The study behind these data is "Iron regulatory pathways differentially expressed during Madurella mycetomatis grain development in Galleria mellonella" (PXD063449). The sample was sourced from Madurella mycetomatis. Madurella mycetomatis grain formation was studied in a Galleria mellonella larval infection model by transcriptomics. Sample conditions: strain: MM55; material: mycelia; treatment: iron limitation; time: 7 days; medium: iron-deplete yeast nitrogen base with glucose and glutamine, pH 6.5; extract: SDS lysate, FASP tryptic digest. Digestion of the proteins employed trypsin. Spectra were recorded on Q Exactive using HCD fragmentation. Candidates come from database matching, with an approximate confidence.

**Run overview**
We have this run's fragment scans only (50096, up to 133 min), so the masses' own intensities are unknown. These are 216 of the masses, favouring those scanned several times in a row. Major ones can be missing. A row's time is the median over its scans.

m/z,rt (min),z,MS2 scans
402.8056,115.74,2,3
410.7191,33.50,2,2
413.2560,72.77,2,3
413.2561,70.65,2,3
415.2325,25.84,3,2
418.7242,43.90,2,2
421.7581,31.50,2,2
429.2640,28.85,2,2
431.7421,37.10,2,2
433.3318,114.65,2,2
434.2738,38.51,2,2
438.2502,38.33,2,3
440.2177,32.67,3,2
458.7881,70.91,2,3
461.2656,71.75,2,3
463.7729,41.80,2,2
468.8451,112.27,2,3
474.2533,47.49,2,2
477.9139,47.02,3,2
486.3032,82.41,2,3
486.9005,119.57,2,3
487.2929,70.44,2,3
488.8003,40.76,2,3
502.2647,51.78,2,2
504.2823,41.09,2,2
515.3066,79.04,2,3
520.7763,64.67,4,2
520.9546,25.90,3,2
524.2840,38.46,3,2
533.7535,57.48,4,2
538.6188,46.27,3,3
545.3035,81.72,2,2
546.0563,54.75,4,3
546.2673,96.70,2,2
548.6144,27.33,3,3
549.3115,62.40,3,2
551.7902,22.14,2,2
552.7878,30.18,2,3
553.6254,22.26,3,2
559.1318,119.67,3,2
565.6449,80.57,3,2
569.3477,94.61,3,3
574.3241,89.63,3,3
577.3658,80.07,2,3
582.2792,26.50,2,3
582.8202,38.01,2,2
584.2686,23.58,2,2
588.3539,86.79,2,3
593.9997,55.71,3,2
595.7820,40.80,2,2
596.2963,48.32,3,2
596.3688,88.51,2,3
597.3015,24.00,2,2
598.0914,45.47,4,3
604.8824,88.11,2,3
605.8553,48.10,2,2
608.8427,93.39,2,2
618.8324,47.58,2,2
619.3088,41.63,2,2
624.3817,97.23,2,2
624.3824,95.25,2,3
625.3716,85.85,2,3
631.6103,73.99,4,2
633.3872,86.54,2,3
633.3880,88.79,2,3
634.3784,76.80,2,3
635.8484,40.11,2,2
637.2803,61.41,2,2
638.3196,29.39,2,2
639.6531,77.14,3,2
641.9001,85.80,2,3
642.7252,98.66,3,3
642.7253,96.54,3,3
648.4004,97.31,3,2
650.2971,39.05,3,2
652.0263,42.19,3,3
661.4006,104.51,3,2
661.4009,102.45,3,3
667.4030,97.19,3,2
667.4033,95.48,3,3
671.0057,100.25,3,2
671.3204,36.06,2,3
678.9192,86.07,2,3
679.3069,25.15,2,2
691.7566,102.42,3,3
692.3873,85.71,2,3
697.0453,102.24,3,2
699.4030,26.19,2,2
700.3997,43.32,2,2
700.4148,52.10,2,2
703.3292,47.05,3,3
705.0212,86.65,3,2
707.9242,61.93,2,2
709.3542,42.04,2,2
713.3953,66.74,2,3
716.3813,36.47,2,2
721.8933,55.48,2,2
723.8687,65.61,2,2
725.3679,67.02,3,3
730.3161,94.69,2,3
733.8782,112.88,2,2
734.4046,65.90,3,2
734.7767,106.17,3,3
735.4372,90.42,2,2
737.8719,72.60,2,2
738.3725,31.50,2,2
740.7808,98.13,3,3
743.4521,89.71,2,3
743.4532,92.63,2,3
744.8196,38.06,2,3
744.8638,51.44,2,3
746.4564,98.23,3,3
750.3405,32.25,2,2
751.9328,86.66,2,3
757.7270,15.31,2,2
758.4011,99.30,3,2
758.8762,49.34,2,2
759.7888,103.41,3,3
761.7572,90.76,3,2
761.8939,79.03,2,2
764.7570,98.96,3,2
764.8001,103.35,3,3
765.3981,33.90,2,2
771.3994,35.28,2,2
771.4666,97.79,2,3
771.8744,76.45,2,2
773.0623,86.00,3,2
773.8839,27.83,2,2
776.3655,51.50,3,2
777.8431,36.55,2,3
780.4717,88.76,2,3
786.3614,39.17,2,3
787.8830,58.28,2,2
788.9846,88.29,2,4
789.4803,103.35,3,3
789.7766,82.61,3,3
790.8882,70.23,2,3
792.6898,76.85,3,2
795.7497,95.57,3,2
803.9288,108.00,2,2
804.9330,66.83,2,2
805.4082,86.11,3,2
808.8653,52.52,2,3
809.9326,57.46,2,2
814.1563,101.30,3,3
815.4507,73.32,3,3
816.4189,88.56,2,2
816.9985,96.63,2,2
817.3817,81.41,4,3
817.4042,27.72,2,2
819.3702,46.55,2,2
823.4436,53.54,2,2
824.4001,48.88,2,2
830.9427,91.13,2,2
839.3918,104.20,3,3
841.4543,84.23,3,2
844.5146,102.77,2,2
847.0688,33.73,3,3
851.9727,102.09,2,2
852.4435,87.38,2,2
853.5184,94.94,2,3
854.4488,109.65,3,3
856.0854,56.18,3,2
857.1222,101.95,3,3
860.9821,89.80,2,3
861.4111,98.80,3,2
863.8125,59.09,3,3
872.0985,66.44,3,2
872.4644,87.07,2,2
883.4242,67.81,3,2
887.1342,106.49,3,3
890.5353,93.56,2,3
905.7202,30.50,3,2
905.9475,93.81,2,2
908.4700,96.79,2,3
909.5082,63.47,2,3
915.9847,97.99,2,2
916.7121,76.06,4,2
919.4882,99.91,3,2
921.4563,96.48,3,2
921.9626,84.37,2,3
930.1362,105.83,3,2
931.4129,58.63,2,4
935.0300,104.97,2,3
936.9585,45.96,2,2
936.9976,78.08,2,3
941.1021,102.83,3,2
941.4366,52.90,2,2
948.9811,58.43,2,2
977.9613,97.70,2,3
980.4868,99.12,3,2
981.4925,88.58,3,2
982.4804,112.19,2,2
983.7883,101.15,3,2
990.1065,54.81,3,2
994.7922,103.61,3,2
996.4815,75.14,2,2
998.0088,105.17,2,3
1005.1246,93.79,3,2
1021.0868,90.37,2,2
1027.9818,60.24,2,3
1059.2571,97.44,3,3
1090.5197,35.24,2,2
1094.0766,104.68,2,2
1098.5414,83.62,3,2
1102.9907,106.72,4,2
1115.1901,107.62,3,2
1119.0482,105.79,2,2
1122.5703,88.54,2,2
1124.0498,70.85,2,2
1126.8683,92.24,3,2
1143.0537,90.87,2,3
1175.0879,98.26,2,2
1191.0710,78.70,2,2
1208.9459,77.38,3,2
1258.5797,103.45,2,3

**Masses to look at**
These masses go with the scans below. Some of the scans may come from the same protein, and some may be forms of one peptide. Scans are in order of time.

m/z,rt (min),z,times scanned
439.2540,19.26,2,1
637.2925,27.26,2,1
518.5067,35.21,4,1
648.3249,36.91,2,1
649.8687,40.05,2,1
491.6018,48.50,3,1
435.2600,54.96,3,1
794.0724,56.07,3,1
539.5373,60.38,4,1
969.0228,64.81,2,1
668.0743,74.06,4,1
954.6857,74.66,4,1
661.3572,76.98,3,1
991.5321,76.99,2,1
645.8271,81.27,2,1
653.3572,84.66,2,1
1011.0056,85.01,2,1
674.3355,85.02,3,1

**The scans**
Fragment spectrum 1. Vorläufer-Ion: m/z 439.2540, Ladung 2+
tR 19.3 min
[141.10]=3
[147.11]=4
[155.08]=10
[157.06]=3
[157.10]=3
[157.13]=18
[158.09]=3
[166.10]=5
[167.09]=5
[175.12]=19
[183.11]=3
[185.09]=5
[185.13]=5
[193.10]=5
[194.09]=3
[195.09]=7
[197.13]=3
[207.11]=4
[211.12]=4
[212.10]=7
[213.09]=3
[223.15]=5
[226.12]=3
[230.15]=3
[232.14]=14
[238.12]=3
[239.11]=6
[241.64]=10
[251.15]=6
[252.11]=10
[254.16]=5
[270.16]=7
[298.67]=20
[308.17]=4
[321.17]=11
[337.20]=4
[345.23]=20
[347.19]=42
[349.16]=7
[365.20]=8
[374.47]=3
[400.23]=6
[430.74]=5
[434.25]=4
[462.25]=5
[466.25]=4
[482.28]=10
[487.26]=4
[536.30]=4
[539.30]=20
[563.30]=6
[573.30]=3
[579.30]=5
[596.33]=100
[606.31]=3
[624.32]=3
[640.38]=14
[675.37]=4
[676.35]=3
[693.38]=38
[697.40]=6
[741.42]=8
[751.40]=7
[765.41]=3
Putative peptide: HGLGAPGLR [35%]
Labelled peaks:
[141.10]=3 [?]
[147.11]=4 [?]
[155.08]=10 [?]
[157.06]=3 [?]
[157.10]=3 [?]
[157.13]=18 [?]
[158.09]=3 [y1-NH3]
[166.10]=5 [?]
[167.09]=5 [a2]
[175.12]=19 [y1]
[183.11]=3 [?]
[185.09]=5 [?]
[185.13]=5 [?]
[193.10]=5 [?]
[194.09]=3 [?]
[195.09]=7 [b2]
[197.13]=3 [?]
[207.11]=4 [?]
[211.12]=4 [?]
[212.10]=7 [?]
[213.09]=3 [?]
[223.15]=5 [?]
[226.12]=3 [?]
[230.15]=3 [?]
[232.14]=14 [?]
[238.12]=3 [?]
[239.11]=6 [?]
[241.64]=10 [?]
[251.15]=6 [?]
[252.11]=10 [?]
[254.16]=5 [?]
[270.16]=7 [?]
[298.67]=20 [?]
[308.17]=4 [b3]
[321.17]=11 [?]
[337.20]=4 [a4]
[345.23]=20 [y3]
[347.19]=42 [?]
[349.16]=7 [?]
[365.20]=8 [b4]
[374.47]=3 [?]
[400.23]=6 [?]
[430.74]=5 [prec-NH3++]
[434.25]=4 [?]
[462.25]=5 [?]
[466.25]=4 [?]
[482.28]=10 [?]
[487.26]=4 [?]
[536.30]=4 [?]
[539.30]=20 [?]
[563.30]=6 [?]
[573.30]=3 [?]
[579.30]=5 [?]
[596.33]=100 [?]
[606.31]=3 [?]
[624.32]=3 [?]
[640.38]=14 [?]
[675.37]=4 [?]
[676.35]=3 [?]
[693.38]=38 [?]
[697.40]=6 [?]
[741.42]=8 [?]
[751.40]=7 [?]
[765.41]=3 [?]

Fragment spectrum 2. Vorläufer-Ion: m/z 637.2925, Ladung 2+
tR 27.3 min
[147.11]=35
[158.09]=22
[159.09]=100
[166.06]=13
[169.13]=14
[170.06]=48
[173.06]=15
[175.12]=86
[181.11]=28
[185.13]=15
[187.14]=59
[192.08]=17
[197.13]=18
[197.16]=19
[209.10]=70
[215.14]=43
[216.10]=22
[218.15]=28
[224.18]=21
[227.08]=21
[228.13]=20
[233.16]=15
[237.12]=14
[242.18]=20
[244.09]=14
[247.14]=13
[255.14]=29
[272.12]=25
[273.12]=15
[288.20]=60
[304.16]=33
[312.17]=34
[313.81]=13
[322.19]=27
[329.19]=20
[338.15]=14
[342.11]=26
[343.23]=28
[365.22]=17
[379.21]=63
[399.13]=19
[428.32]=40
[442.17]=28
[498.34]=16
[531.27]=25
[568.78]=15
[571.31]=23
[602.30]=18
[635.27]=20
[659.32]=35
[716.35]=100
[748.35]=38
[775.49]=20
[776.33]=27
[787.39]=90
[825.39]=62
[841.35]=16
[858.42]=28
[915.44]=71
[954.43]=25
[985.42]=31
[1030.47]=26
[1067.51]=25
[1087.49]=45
Putative peptide: WGDGAAGGAAMGPR [99%]
Labelled peaks:
[147.11]=35 [?]
[158.09]=22 [y1-NH3]
[159.09]=100 [imm W]
[166.06]=13 [?]
[169.13]=14 [?]
[170.06]=48 [?]
[173.06]=15 [?]
[175.12]=86 [y1]
[181.11]=28 [?]
[185.13]=15 [?]
[187.14]=59 [?]
[192.08]=17 [?]
[197.13]=18 [?]
[197.16]=19 [?]
[209.10]=70 [?]
[215.14]=43 [?]
[216.10]=22 [?]
[218.15]=28 [?]
[224.18]=21 [?]
[227.08]=21 [?]
[228.13]=20 [?]
[233.16]=15 [?]
[237.12]=14 [?]
[242.18]=20 [?]
[244.09]=14 [int DGA]
[247.14]=13 [?]
[255.14]=29 [y2-NH3]
[272.12]=25 [?]
[273.12]=15 [?]
[288.20]=60 [?]
[304.16]=33 [?]
[312.17]=34 [y3-NH3]
[313.81]=13 [?]
[322.19]=27 [?]
[329.19]=20 [y3]
[338.15]=14 [?]
[342.11]=26 [?]
[343.23]=28 [?]
[365.22]=17 [?]
[379.21]=63 [?]
[399.13]=19 [?]
[428.32]=40 [?]
[442.17]=28 [?]
[498.34]=16 [?]
[531.27]=25 [y5]
[568.78]=15 [?]
[571.31]=23 [?]
[602.30]=18 [y6]
[635.27]=20 [?]
[659.32]=35 [y7]
[716.35]=100 [y8]
[748.35]=38 [?]
[775.49]=20 [?]
[776.33]=27 [?]
[787.39]=90 [y9]
[825.39]=62 [?]
[841.35]=16 [?]
[858.42]=28 [y10]
[915.44]=71 [y11]
[954.43]=25 [?]
[985.42]=31 [?]
[1030.47]=26 [y12]
[1067.51]=25 [?]
[1087.49]=45 [y13]

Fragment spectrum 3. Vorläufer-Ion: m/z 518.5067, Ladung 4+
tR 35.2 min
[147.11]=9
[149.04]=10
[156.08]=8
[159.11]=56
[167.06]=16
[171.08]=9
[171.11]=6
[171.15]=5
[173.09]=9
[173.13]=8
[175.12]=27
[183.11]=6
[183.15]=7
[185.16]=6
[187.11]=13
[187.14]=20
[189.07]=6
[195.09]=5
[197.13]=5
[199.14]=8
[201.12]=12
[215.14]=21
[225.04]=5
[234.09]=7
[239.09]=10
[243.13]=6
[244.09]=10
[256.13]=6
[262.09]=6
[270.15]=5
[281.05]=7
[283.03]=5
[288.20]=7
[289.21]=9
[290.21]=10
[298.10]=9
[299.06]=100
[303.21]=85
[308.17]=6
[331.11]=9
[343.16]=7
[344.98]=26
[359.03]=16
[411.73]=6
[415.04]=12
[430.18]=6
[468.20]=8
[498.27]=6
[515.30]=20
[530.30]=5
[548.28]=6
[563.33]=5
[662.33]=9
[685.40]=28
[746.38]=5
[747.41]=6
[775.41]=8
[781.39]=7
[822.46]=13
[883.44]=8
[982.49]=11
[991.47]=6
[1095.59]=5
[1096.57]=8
Putative peptide: none found

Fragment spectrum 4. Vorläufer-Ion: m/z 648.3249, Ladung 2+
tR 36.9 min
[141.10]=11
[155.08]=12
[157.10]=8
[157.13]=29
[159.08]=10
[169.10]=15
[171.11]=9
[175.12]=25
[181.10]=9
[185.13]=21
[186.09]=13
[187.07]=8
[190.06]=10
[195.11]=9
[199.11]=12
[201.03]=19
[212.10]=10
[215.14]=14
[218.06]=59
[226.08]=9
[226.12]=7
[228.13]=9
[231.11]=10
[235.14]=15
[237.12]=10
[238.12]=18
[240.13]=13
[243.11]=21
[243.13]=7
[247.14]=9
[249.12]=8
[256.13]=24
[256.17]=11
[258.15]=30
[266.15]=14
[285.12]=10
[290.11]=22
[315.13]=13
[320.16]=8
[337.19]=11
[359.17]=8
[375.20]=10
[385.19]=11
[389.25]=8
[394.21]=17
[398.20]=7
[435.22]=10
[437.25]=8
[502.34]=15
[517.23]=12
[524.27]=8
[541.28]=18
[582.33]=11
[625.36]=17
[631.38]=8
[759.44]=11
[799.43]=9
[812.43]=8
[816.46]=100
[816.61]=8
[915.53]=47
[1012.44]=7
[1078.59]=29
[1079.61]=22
Putative peptide: GC[+57.0215]YVGQELTIR [99%]
Labelled peaks:
[141.10]=11 [?]
[155.08]=12 [?]
[157.10]=8 [?]
[157.13]=29 [?]
[159.08]=10 [?]
[169.10]=15 [?]
[171.11]=9 [?]
[175.12]=25 [y1]
[181.10]=9 [?]
[185.13]=21 [?]
[186.09]=13 [?]
[187.07]=8 [?]
[190.06]=10 [a2]
[195.11]=9 [?]
[199.11]=12 [?]
[201.03]=19 [?]
[212.10]=10 [?]
[215.14]=14 [?]
[218.06]=59 [b2]
[226.08]=9 [?]
[226.12]=7 [?]
[228.13]=9 [?]
[231.11]=10 [?]
[235.14]=15 [?]
[237.12]=10 [?]
[238.12]=18 [?]
[240.13]=13 [?]
[243.11]=21 [?]
[243.13]=7 [?]
[247.14]=9 [?]
[249.12]=8 [?]
[256.13]=24 [?]
[256.17]=11 [?]
[258.15]=30 [?]
[266.15]=14 [?]
[285.12]=10 [?]
[290.11]=22 [?]
[315.13]=13 [int GQE]
[320.16]=8 [int YVG]
[337.19]=11 [?]
[359.17]=8 [?]
[375.20]=10 [?]
[385.19]=11 [?]
[389.25]=8 [y3]
[394.21]=17 [?]
[398.20]=7 [?]
[435.22]=10 [?]
[437.25]=8 [?]
[502.34]=15 [y4]
[517.23]=12 [?]
[524.27]=8 [?]
[541.28]=18 [?]
[582.33]=11 [?]
[625.36]=17 [?]
[631.38]=8 [y5]
[759.44]=11 [y6]
[799.43]=9 [y7-NH3]
[812.43]=8 [?]
[816.46]=100 [y7]
[816.61]=8 [?]
[915.53]=47 [y8]
[1012.44]=7 [?]
[1078.59]=29 [y9]
[1079.61]=22 [?]

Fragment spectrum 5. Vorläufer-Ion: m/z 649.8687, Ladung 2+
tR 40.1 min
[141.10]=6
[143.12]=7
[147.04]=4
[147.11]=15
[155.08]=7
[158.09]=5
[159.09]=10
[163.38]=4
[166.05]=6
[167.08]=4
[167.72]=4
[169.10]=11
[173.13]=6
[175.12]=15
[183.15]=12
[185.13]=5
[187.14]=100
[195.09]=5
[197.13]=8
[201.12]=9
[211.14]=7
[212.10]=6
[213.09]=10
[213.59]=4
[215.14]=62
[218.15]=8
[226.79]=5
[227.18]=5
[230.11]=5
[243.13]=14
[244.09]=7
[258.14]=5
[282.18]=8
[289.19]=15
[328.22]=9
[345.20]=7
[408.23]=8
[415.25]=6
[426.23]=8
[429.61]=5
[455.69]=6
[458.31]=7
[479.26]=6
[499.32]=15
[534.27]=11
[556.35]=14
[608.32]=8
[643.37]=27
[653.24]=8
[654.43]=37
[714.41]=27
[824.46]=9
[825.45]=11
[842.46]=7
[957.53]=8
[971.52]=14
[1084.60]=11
Putative peptide: TLLEQASGPLAAK [99%]
Labelled peaks:
[141.10]=6 [?]
[143.12]=7 [?]
[147.04]=4 [?]
[147.11]=15 [y1]
[155.08]=7 [int GP]
[158.09]=5 [?]
[159.09]=10 [?]
[163.38]=4 [?]
[166.05]=6 [?]
[167.08]=4 [?]
[167.72]=4 [?]
[169.10]=11 [?]
[173.13]=6 [?]
[175.12]=15 [?]
[183.15]=12 [int PL-CO]
[185.13]=5 [int LA]
[187.14]=100 [a2]
[195.09]=5 [?]
[197.13]=8 [b2-H2O]
[201.12]=9 [y2-NH3]
[211.14]=7 [int PL]
[212.10]=6 [?]
[213.09]=10 [?]
[213.59]=4 [?]
[215.14]=62 [b2]
[218.15]=8 [y2]
[226.79]=5 [?]
[227.18]=5 [int LL]
[230.11]=5 [?]
[243.13]=14 [int LE]
[244.09]=7 [?]
[258.14]=5 [?]
[282.18]=8 [int PLA]
[289.19]=15 [y3]
[328.22]=9 [b3]
[345.20]=7 [?]
[408.23]=8 [?]
[415.25]=6 [?]
[426.23]=8 [?]
[429.61]=5 [?]
[455.69]=6 [?]
[458.31]=7 [?]
[479.26]=6 [?]
[499.32]=15 [y5]
[534.27]=11 [?]
[556.35]=14 [y6]
[608.32]=8 [?]
[643.37]=27 [y7]
[653.24]=8 [?]
[654.43]=37 [?]
[714.41]=27 [y8]
[824.46]=9 [y9-H2O]
[825.45]=11 [y9-NH3]
[842.46]=7 [?]
[957.53]=8 [?]
[971.52]=14 [y10]
[1084.60]=11 [y11]

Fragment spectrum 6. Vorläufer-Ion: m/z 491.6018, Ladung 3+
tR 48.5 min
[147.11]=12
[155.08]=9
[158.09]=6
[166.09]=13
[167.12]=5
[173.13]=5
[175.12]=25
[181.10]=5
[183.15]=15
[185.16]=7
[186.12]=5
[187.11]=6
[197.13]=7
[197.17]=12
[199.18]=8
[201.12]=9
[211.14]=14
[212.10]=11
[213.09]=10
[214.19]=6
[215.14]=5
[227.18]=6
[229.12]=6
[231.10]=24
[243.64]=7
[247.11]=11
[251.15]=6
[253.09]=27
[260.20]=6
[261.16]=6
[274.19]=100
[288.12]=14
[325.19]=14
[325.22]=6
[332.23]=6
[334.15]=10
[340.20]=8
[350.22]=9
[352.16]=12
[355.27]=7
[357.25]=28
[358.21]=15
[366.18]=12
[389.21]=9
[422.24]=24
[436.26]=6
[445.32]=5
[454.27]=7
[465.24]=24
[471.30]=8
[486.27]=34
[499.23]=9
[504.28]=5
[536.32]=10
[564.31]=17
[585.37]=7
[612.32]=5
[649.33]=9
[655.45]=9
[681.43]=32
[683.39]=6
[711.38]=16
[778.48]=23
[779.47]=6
Putative peptide: VLHDVFIYPDVR [99%]
Labelled peaks:
[147.11]=12 [?]
[155.08]=9 [?]
[158.09]=6 [y1-NH3]
[166.09]=13 [?]
[167.12]=5 [?]
[173.13]=5 [?]
[175.12]=25 [y1]
[181.10]=5 [?]
[183.15]=15 [?]
[185.16]=7 [a2]
[186.12]=5 [?]
[187.11]=6 [?]
[197.13]=7 [?]
[197.17]=12 [?]
[199.18]=8 [?]
[201.12]=9 [?]
[211.14]=14 [?]
[212.10]=11 [?]
[213.09]=10 [?]
[214.19]=6 [?]
[215.14]=5 [?]
[227.18]=6 [?]
[229.12]=6 [?]
[231.10]=24 [?]
[243.64]=7 [y4++]
[247.11]=11 [?]
[251.15]=6 [?]
[253.09]=27 [?]
[260.20]=6 [?]
[261.16]=6 [?]
[274.19]=100 [y2]
[288.12]=14 [?]
[325.19]=14 [?]
[325.22]=6 [?]
[332.23]=6 [?]
[334.15]=10 [?]
[340.20]=8 [?]
[350.22]=9 [b3]
[352.16]=12 [int HDV]
[355.27]=7 [?]
[357.25]=28 [?]
[358.21]=15 [?]
[366.18]=12 [int LHD]
[389.21]=9 [y3]
[422.24]=24 [?]
[436.26]=6 [?]
[445.32]=5 [?]
[454.27]=7 [?]
[465.24]=24 [b4]
[471.30]=8 [?]
[486.27]=34 [y4]
[499.23]=9 [int HDVF]
[504.28]=5 [?]
[536.32]=10 [a5]
[564.31]=17 [b5]
[585.37]=7 [?]
[612.32]=5 [?]
[649.33]=9 [y5]
[655.45]=9 [?]
[681.43]=32 [?]
[683.39]=6 [?]
[711.38]=16 [b6]
[778.48]=23 [?]
[779.47]=6 [?]

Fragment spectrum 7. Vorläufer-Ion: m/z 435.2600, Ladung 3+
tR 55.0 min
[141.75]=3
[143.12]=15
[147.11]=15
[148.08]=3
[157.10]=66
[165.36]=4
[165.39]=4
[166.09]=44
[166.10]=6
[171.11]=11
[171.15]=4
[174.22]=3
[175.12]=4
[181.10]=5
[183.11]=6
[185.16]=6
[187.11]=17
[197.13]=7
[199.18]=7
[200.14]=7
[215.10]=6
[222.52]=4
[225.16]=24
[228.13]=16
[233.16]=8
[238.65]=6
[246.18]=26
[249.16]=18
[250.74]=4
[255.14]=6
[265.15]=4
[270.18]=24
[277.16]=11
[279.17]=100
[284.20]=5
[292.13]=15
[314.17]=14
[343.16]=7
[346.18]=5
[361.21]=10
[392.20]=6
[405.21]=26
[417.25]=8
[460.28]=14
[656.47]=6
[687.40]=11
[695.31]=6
Putative peptide: no confident match

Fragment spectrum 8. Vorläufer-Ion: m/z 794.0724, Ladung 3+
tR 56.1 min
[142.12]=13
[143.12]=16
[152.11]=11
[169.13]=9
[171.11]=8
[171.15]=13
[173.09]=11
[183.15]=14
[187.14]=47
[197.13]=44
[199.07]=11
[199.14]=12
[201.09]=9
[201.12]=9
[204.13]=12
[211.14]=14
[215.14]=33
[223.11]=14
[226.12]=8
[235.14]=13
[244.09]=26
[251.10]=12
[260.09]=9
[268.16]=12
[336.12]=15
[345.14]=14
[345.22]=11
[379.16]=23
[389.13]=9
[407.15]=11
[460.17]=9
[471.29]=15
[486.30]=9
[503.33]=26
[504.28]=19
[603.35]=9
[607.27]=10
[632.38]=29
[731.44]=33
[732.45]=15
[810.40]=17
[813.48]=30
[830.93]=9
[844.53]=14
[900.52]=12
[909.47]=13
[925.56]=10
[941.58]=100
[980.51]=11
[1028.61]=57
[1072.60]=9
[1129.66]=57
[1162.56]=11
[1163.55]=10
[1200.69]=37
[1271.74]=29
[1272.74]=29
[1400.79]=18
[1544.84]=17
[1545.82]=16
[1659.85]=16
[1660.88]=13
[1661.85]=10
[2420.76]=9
Putative peptide: unassigned

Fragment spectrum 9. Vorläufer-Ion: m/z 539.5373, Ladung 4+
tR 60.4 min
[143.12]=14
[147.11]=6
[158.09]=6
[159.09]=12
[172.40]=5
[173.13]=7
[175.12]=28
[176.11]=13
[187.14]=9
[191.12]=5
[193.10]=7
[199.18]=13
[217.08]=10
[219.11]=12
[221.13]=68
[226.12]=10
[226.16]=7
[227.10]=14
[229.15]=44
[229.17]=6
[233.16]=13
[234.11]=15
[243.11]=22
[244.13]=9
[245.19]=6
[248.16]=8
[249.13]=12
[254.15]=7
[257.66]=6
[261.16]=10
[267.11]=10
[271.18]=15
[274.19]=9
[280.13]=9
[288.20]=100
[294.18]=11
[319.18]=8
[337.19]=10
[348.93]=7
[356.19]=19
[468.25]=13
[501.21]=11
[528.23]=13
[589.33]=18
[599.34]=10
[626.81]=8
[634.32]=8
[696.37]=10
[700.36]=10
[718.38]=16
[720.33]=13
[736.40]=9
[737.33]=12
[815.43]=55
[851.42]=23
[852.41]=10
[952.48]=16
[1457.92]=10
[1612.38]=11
Putative peptide: TFEDKINQILHPESVDIR picked at isotope +1 [90%]
Labelled peaks:
[143.12]=14 [?]
[147.11]=6 [?]
[158.09]=6 [y1-NH3]
[159.09]=12 [?]
[172.40]=5 [?]
[173.13]=7 [?]
[175.12]=28 [y1]
[176.11]=13 [?]
[187.14]=9 [?]
[191.12]=5 [?]
[193.10]=7 [?]
[199.18]=13 [?]
[217.08]=10 [?]
[219.11]=12 [?]
[221.13]=68 [a2]
[226.12]=10 [?]
[226.16]=7 [?]
[227.10]=14 [?]
[229.15]=44 [?]
[229.17]=6 [?]
[233.16]=13 [?]
[234.11]=15 [?]
[243.11]=22 [?]
[244.13]=9 [?]
[245.19]=6 [?]
[248.16]=8 [?]
[249.13]=12 [b2]
[254.15]=7 [?]
[257.66]=6 [?]
[261.16]=10 [?]
[267.11]=10 [?]
[271.18]=15 [y2-NH3]
[274.19]=9 [?]
[280.13]=9 [?]
[288.20]=100 [y2]
[294.18]=11 [?]
[319.18]=8 [?]
[337.19]=10 [?]
[348.93]=7 [?]
[356.19]=19 [int INQ]
[468.25]=13 [?]
[501.21]=11 [?]
[528.23]=13 [int PESVD]
[589.33]=18 [y5]
[599.34]=10 [?]
[626.81]=8 [?]
[634.32]=8 [?]
[696.37]=10 [?]
[700.36]=10 [y6-H2O]
[718.38]=16 [y6]
[720.33]=13 [?]
[736.40]=9 [?]
[737.33]=12 [?]
[815.43]=55 [y7]
[851.42]=23 [?]
[852.41]=10 [?]
[952.48]=16 [y8]
[1457.92]=10 [?]
[1612.38]=11 [?]

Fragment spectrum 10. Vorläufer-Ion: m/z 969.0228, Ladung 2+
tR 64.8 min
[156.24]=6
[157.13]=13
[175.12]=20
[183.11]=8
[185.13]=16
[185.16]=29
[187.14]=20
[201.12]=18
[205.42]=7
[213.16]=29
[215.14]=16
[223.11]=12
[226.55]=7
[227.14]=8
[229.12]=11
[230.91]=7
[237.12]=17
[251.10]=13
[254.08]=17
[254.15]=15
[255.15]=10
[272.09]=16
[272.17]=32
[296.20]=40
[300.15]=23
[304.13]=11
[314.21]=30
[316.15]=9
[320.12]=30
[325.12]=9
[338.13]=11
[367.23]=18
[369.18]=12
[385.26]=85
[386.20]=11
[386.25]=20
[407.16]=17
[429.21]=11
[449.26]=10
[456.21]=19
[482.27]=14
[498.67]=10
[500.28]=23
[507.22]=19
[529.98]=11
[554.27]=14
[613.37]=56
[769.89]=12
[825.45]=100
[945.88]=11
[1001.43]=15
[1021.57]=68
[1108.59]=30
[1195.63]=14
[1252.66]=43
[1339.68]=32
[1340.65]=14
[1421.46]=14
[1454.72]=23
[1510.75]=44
Putative peptide: IVTLGNSGSSPVPDLDLPR [99%]
Labelled peaks:
[156.24]=6 [?]
[157.13]=13 [?]
[175.12]=20 [y1]
[183.11]=8 [int VT-H2O]
[185.13]=16 [?]
[185.16]=29 [a2]
[187.14]=20 [int TL-CO]
[201.12]=18 [int VT]
[205.42]=7 [?]
[213.16]=29 [b2]
[215.14]=16 [int TL]
[223.11]=12 [?]
[226.55]=7 [?]
[227.14]=8 [?]
[229.12]=11 [int DL]
[230.91]=7 [?]
[237.12]=17 [?]
[251.10]=13 [?]
[254.08]=17 [?]
[254.15]=15 [?]
[255.15]=10 [y2-NH3]
[272.09]=16 [?]
[272.17]=32 [y2]
[296.20]=40 [b3-H2O]
[300.15]=23 [?]
[304.13]=11 [?]
[314.21]=30 [b3]
[316.15]=9 [?]
[320.12]=30 [?]
[325.12]=9 [?]
[338.13]=11 [?]
[367.23]=18 [?]
[369.18]=12 [?]
[385.26]=85 [y3]
[386.20]=11 [int TLGN]
[386.25]=20 [?]
[407.16]=17 [?]
[429.21]=11 [?]
[449.26]=10 [?]
[456.21]=19 [?]
[482.27]=14 [y4-H2O]
[498.67]=10 [?]
[500.28]=23 [y4]
[507.22]=19 [?]
[529.98]=11 [?]
[554.27]=14 [?]
[613.37]=56 [y5]
[769.89]=12 [?]
[825.45]=100 [y7]
[945.88]=11 [?]
[1001.43]=15 [?]
[1021.57]=68 [y9]
[1108.59]=30 [y10]
[1195.63]=14 [y11]
[1252.66]=43 [y12]
[1339.68]=32 [y13]
[1340.65]=14 [?]
[1421.46]=14 [?]
[1454.72]=23 [?]
[1510.75]=44 [y15]

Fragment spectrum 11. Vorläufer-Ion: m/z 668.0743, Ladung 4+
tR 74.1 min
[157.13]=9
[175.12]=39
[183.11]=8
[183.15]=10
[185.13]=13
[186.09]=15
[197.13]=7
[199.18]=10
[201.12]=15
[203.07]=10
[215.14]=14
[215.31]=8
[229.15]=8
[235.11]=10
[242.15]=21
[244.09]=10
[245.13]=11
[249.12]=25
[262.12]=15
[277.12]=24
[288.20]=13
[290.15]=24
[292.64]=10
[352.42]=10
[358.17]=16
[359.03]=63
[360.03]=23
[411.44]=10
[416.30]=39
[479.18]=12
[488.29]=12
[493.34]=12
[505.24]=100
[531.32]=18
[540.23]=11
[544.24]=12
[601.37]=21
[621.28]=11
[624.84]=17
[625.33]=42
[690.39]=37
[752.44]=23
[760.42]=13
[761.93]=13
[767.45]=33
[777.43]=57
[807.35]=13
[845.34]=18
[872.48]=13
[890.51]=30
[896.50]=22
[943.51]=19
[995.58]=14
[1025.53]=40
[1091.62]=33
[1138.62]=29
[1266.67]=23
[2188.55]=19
Putative peptide: FESDFGSDFNAALQIEEHVDKLR picked at isotope +2 [99%]
Labelled peaks:
[157.13]=9 [?]
[175.12]=39 [y1]
[183.11]=8 [?]
[183.15]=10 [?]
[185.13]=13 [?]
[186.09]=15 [?]
[197.13]=7 [?]
[199.18]=10 [?]
[201.12]=15 [?]
[203.07]=10 [?]
[215.14]=14 [?]
[215.31]=8 [?]
[229.15]=8 [?]
[235.11]=10 [?]
[242.15]=21 [?]
[244.09]=10 [?]
[245.13]=11 [?]
[249.12]=25 [a2]
[262.12]=15 [?]
[277.12]=24 [b2]
[288.20]=13 [y2]
[290.15]=24 [?]
[292.64]=10 [?]
[352.42]=10 [?]
[358.17]=16 [?]
[359.03]=63 [?]
[360.03]=23 [?]
[411.44]=10 [?]
[416.30]=39 [y3]
[479.18]=12 [b4]
[488.29]=12 [?]
[493.34]=12 [?]
[505.24]=100 [?]
[531.32]=18 [y4]
[540.23]=11 [?]
[544.24]=12 [?]
[601.37]=21 [?]
[621.28]=11 [?]
[624.84]=17 [y10-H2O++]
[625.33]=42 [y10-NH3++]
[690.39]=37 [y11++]
[752.44]=23 [?]
[760.42]=13 [?]
[761.93]=13 [?]
[767.45]=33 [y6]
[777.43]=57 [?]
[807.35]=13 [?]
[845.34]=18 [?]
[872.48]=13 [?]
[890.51]=30 [?]
[896.50]=22 [y7]
[943.51]=19 [?]
[995.58]=14 [?]
[1025.53]=40 [y8]
[1091.62]=33 [?]
[1138.62]=29 [y9]
[1266.67]=23 [y10]
[2188.55]=19 [?]

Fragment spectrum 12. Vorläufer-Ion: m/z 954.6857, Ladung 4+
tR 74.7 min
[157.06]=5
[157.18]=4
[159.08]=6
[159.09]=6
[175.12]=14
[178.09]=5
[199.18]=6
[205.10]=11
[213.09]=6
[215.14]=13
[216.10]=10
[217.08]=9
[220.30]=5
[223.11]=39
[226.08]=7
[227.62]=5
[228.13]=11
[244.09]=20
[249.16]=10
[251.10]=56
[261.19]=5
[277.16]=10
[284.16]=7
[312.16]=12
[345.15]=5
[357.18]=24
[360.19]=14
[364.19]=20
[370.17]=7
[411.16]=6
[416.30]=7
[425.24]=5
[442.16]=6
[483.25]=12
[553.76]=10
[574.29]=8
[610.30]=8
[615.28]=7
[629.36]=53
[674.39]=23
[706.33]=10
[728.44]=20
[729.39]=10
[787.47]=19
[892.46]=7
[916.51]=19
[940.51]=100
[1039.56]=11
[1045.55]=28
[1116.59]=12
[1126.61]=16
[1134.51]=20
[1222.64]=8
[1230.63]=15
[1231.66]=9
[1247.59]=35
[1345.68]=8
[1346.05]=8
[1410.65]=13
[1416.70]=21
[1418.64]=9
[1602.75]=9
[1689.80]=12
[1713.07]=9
Putative peptide: SYLLNEIFGASEDESAFDHSADADNAEEIEELKR picked at isotope +1 [85%]
Labelled peaks:
[157.06]=5 [?]
[157.18]=4 [?]
[159.08]=6 [?]
[159.09]=6 [?]
[175.12]=14 [y1]
[178.09]=5 [?]
[199.18]=6 [?]
[205.10]=11 [?]
[213.09]=6 [?]
[215.14]=13 [?]
[216.10]=10 [int GAS]
[217.08]=9 [?]
[220.30]=5 [?]
[223.11]=39 [a2]
[226.08]=7 [?]
[227.62]=5 [?]
[228.13]=11 [?]
[244.09]=20 [?]
[249.16]=10 [?]
[251.10]=56 [b2]
[261.19]=5 [?]
[277.16]=10 [?]
[284.16]=7 [?]
[312.16]=12 [?]
[345.15]=5 [?]
[357.18]=24 [int LNE]
[360.19]=14 [?]
[364.19]=20 [b3]
[370.17]=7 [?]
[411.16]=6 [int DHSA]
[416.30]=7 [y3]
[425.24]=5 [?]
[442.16]=6 [?]
[483.25]=12 [?]
[553.76]=10 [?]
[574.29]=8 [b5-NH3]
[610.30]=8 [?]
[615.28]=7 [?]
[629.36]=53 [?]
[674.39]=23 [y5]
[706.33]=10 [?]
[728.44]=20 [?]
[729.39]=10 [?]
[787.47]=19 [y6]
[892.46]=7 [?]
[916.51]=19 [y7]
[940.51]=100 [?]
[1039.56]=11 [?]
[1045.55]=28 [y8]
[1116.59]=12 [y9]
[1126.61]=16 [?]
[1134.51]=20 [?]
[1222.64]=8 [?]
[1230.63]=15 [y10]
[1231.66]=9 [?]
[1247.59]=35 [?]
[1345.68]=8 [y11]
[1346.05]=8 [?]
[1410.65]=13 [?]
[1416.70]=21 [y12]
[1418.64]=9 [?]
[1602.75]=9 [y14]
[1689.80]=12 [y15]
[1713.07]=9 [?]

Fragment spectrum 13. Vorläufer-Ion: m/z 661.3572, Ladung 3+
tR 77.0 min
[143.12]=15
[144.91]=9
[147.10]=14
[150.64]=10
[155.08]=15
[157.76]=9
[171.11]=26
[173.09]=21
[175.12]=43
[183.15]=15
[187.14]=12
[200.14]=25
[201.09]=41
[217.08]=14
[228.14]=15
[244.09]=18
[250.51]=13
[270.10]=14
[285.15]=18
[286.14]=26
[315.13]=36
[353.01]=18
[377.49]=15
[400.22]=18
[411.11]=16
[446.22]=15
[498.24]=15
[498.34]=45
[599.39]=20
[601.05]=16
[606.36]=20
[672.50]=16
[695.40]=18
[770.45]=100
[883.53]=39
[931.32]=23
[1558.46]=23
Putative peptide: AENIVDGIEGTIGNTPLIR [90%]
Labelled peaks:
[143.12]=15 [int GI-CO]
[144.91]=9 [?]
[147.10]=14 [?]
[150.64]=10 [?]
[155.08]=15 [?]
[157.76]=9 [?]
[171.11]=26 [int GI]
[173.09]=21 [a2]
[175.12]=43 [y1]
[183.15]=15 [?]
[187.14]=12 [?]
[200.14]=25 [int NI-CO]
[201.09]=41 [b2]
[217.08]=14 [?]
[228.14]=15 [int NI]
[244.09]=18 [int EN]
[250.51]=13 [?]
[270.10]=14 [?]
[285.15]=18 [int IGN]
[286.14]=26 [int DGI]
[315.13]=36 [b3]
[353.01]=18 [?]
[377.49]=15 [?]
[400.22]=18 [?]
[411.11]=16 [?]
[446.22]=15 [?]
[498.24]=15 [?]
[498.34]=45 [y4]
[599.39]=20 [y5]
[601.05]=16 [?]
[606.36]=20 [?]
[672.50]=16 [?]
[695.40]=18 [?]
[770.45]=100 [y7]
[883.53]=39 [y8]
[931.32]=23 [?]
[1558.46]=23 [?]

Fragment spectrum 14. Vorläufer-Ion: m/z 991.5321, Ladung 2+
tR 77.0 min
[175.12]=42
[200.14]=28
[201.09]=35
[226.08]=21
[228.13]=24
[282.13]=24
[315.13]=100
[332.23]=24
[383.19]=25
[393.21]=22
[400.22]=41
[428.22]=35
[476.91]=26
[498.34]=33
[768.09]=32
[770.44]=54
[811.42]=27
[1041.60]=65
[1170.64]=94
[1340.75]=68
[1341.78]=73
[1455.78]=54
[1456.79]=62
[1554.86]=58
The same neutral mass as scan 13, at another charge and at about the same time. Shared peaks include scan 13's b2, b3, y1, y4 and y7.
Putative peptide: AENIVDGIEGTIGNTPLIR [99%]
Labelled peaks:
[175.12]=42 [y1]
[200.14]=28 [int NI-CO]
[201.09]=35 [b2]
[226.08]=21 [?]
[228.13]=24 [int NI]
[282.13]=24 [?]
[315.13]=100 [b3]
[332.23]=24 [?]
[383.19]=25 [?]
[393.21]=22 [?]
[400.22]=41 [a4]
[428.22]=35 [b4]
[476.91]=26 [?]
[498.34]=33 [y4]
[768.09]=32 [?]
[770.44]=54 [y7]
[811.42]=27 [?]
[1041.60]=65 [y10]
[1170.64]=94 [y11]
[1340.75]=68 [y13]
[1341.78]=73 [?]
[1455.78]=54 [y14]
[1456.79]=62 [?]
[1554.86]=58 [y15]

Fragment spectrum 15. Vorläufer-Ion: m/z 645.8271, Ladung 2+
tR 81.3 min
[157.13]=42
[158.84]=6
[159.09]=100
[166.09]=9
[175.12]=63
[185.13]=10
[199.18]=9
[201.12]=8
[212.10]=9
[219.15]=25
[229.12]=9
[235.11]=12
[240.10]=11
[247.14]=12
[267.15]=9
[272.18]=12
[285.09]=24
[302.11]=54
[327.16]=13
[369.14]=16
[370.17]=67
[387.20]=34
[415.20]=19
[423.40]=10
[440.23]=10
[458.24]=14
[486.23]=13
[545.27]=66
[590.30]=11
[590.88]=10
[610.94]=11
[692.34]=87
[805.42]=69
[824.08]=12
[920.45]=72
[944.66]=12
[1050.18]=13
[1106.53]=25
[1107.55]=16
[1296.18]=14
Putative peptide: ALWDLFSAPDR [99%]
Labelled peaks:
[157.13]=42 [a2]
[158.84]=6 [?]
[159.09]=100 [imm W]
[166.09]=9 [?]
[175.12]=63 [y1]
[185.13]=10 [b2]
[199.18]=9 [?]
[201.12]=8 [int DL-CO]
[212.10]=9 [?]
[219.15]=25 [?]
[229.12]=9 [int DL]
[235.11]=12 [int FS]
[240.10]=11 [?]
[247.14]=12 [?]
[267.15]=9 [?]
[272.18]=12 [?]
[285.09]=24 [?]
[302.11]=54 [int WD]
[327.16]=13 [?]
[369.14]=16 [?]
[370.17]=67 [y3-NH3]
[387.20]=34 [y3]
[415.20]=19 [int LWD]
[423.40]=10 [?]
[440.23]=10 [y4-H2O]
[458.24]=14 [y4]
[486.23]=13 [b4]
[545.27]=66 [y5]
[590.30]=11 [?]
[590.88]=10 [?]
[610.94]=11 [?]
[692.34]=87 [y6]
[805.42]=69 [y7]
[824.08]=12 [?]
[920.45]=72 [y8]
[944.66]=12 [?]
[1050.18]=13 [?]
[1106.53]=25 [y9]
[1107.55]=16 [?]
[1296.18]=14 [?]

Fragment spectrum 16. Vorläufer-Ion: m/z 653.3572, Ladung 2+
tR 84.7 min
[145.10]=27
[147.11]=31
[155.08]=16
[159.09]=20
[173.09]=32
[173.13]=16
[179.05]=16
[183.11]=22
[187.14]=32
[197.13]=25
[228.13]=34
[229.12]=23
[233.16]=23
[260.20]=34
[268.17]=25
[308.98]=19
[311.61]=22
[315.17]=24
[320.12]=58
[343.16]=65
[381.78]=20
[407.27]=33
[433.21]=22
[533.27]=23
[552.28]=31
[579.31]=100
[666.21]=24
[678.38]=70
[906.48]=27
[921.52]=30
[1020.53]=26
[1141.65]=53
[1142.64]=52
Putative peptide: ATLNDLVGDFLK [99%]
Labelled peaks:
[145.10]=27 [a2]
[147.11]=31 [y1]
[155.08]=16 [b2-H2O]
[159.09]=20 [?]
[173.09]=32 [b2]
[173.13]=16 [?]
[179.05]=16 [?]
[183.11]=22 [?]
[187.14]=32 [?]
[197.13]=25 [?]
[228.13]=34 [?]
[229.12]=23 [?]
[233.16]=23 [?]
[260.20]=34 [y2]
[268.17]=25 [b3-H2O]
[308.98]=19 [?]
[311.61]=22 [?]
[315.17]=24 [?]
[320.12]=58 [int GDF]
[343.16]=65 [int LND]
[381.78]=20 [?]
[407.27]=33 [y3]
[433.21]=22 [int GDFL]
[533.27]=23 [?]
[552.28]=31 [?]
[579.31]=100 [y5]
[666.21]=24 [?]
[678.38]=70 [y6]
[906.48]=27 [?]
[921.52]=30 [?]
[1020.53]=26 [y9]
[1141.65]=53 [?]
[1142.64]=52 [?]

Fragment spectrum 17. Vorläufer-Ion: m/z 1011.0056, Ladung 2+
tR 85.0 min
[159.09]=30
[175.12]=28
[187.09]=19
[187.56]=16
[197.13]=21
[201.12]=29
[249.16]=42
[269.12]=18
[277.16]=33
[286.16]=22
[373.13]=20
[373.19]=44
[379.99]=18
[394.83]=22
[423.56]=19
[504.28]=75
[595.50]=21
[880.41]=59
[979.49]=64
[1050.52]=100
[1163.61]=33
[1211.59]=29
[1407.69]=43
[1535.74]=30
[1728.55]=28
Putative peptide: VWSLEENLAVFNDSLER [99%]
Labelled peaks:
[159.09]=30 [imm W]
[175.12]=28 [y1]
[187.09]=19 [?]
[187.56]=16 [?]
[197.13]=21 [?]
[201.12]=29 [int SL]
[249.16]=42 [?]
[269.12]=18 [?]
[277.16]=33 [?]
[286.16]=22 [b2]
[373.13]=20 [int EEN]
[373.19]=44 [b3]
[379.99]=18 [?]
[394.83]=22 [?]
[423.56]=19 [?]
[504.28]=75 [y4]
[595.50]=21 [?]
[880.41]=59 [y7]
[979.49]=64 [y8]
[1050.52]=100 [y9]
[1163.61]=33 [y10]
[1211.59]=29 [?]
[1407.69]=43 [?]
[1535.74]=30 [y13]
[1728.55]=28 [?]

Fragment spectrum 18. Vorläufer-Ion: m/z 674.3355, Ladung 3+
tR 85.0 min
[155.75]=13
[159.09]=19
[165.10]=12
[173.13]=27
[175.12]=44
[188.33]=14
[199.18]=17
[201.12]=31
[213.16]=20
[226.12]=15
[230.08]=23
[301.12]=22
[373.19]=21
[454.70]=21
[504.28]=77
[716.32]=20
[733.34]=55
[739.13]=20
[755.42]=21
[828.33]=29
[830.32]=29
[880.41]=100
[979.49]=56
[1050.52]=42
Same neutral mass as scan 17, at another charge and at about the same time. The peaks in common include that scan's b3, y1, y4, y7, y8 and y9.
Putative peptide: VWSLEENLAVFNDSLER [90%]
Labelled peaks:
[155.75]=13 [?]
[159.09]=19 [imm W]
[165.10]=12 [?]
[173.13]=27 [int SL-CO]
[175.12]=44 [y1]
[188.33]=14 [?]
[199.18]=17 [?]
[201.12]=31 [int SL]
[213.16]=20 [?]
[226.12]=15 [?]
[230.08]=23 [int ND]
[301.12]=22 [?]
[373.19]=21 [b3]
[454.70]=21 [?]
[504.28]=77 [y4]
[716.32]=20 [y6-NH3]
[733.34]=55 [y6]
[739.13]=20 [?]
[755.42]=21 [?]
[828.33]=29 [?]
[830.32]=29 [?]
[880.41]=100 [y7]
[979.49]=56 [y8]
[1050.52]=42 [y9]

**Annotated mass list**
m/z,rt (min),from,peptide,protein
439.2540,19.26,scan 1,HGLGAPGLR (only a guess),"Iron-sulfur cluster assembly factor IBA57 homolog, mitochondrial (A0A175VUI5), if the peptide is right"
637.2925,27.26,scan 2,WGDGAAGGAAMGPR,Serrate RNA effector molecule (A0A175W9P6)
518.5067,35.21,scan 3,no label,-
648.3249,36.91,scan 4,GC[+57.0215]YVGQELTIR,"Iron-sulfur cluster assembly factor IBA57 homolog, mitochondrial (A0A175VUI5)"
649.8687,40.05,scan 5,TLLEQASGPLAAK,Ubiquitin-activating enzyme E1-like (A0A175W0V2)
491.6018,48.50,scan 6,VLHDVFIYPDVR,"Iron-sulfur cluster assembly factor IBA57 homolog, mitochondrial (A0A175VUI5)"
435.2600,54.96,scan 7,no label,-
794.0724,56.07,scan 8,no label,-
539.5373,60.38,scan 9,TFEDKINQILHPESVDIR picked at isotope +1,Serrate RNA effector molecule (A0A175W9P6)
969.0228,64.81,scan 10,IVTLGNSGSSPVPDLDLPR,"Iron-sulfur cluster assembly factor IBA57 homolog, mitochondrial (A0A175VUI5)"
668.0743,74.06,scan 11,FESDFGSDFNAALQIEEHVDKLR picked at isotope +2,Serrate RNA effector molecule (A0A175W9P6)
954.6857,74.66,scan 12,SYLLNEIFGASEDESAFDHSADADNAEEIEELKR picked at isotope +1,Ubiquitin-activating enzyme E1-like (A0A175W0V2)
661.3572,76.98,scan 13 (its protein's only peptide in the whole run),AENIVDGIEGTIGNTPLIR,Cysteine synthase 2 (A0A175W5C1) (rests on one peptide)
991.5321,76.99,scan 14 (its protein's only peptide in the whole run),AENIVDGIEGTIGNTPLIR,Cysteine synthase 2 (A0A175W5C1) (rests on one peptide)
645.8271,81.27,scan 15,ALWDLFSAPDR,Serrate RNA effector molecule (A0A175W9P6)
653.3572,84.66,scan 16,ATLNDLVGDFLK,Ubiquitin-activating enzyme E1-like (A0A175W0V2)
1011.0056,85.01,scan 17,VWSLEENLAVFNDSLER,Ubiquitin-activating enzyme E1-like (A0A175W0V2)
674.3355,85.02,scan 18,VWSLEENLAVFNDSLER,Ubiquitin-activating enzyme E1-like (A0A175W0V2)

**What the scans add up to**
- Scans 2, 9, 11 and 15: 4 peptides of Serrate RNA effector molecule (MMYC01_202593, A0A175W9P6). These scans cover residues 409-419, 434-456, 627-644 and 847-860 of its 887 residues.
- Scans 4, 6 and 10: 3 peptides of Iron-sulfur cluster assembly factor IBA57 homolog, mitochondrial (MMYC01_208738, A0A175VUI5). These scans cover residues 109-120, 203-221 and 266-276 of its 415 residues. Scan 1 may belong here too.
- Scans 5, 12, 16, 17 and 18: 4 peptides of Ubiquitin-activating enzyme E1-like (MMYC01_206320, A0A175W0V2). These scans cover residues 188-221, 274-286, 296-312 and 447-458 of its 615 residues.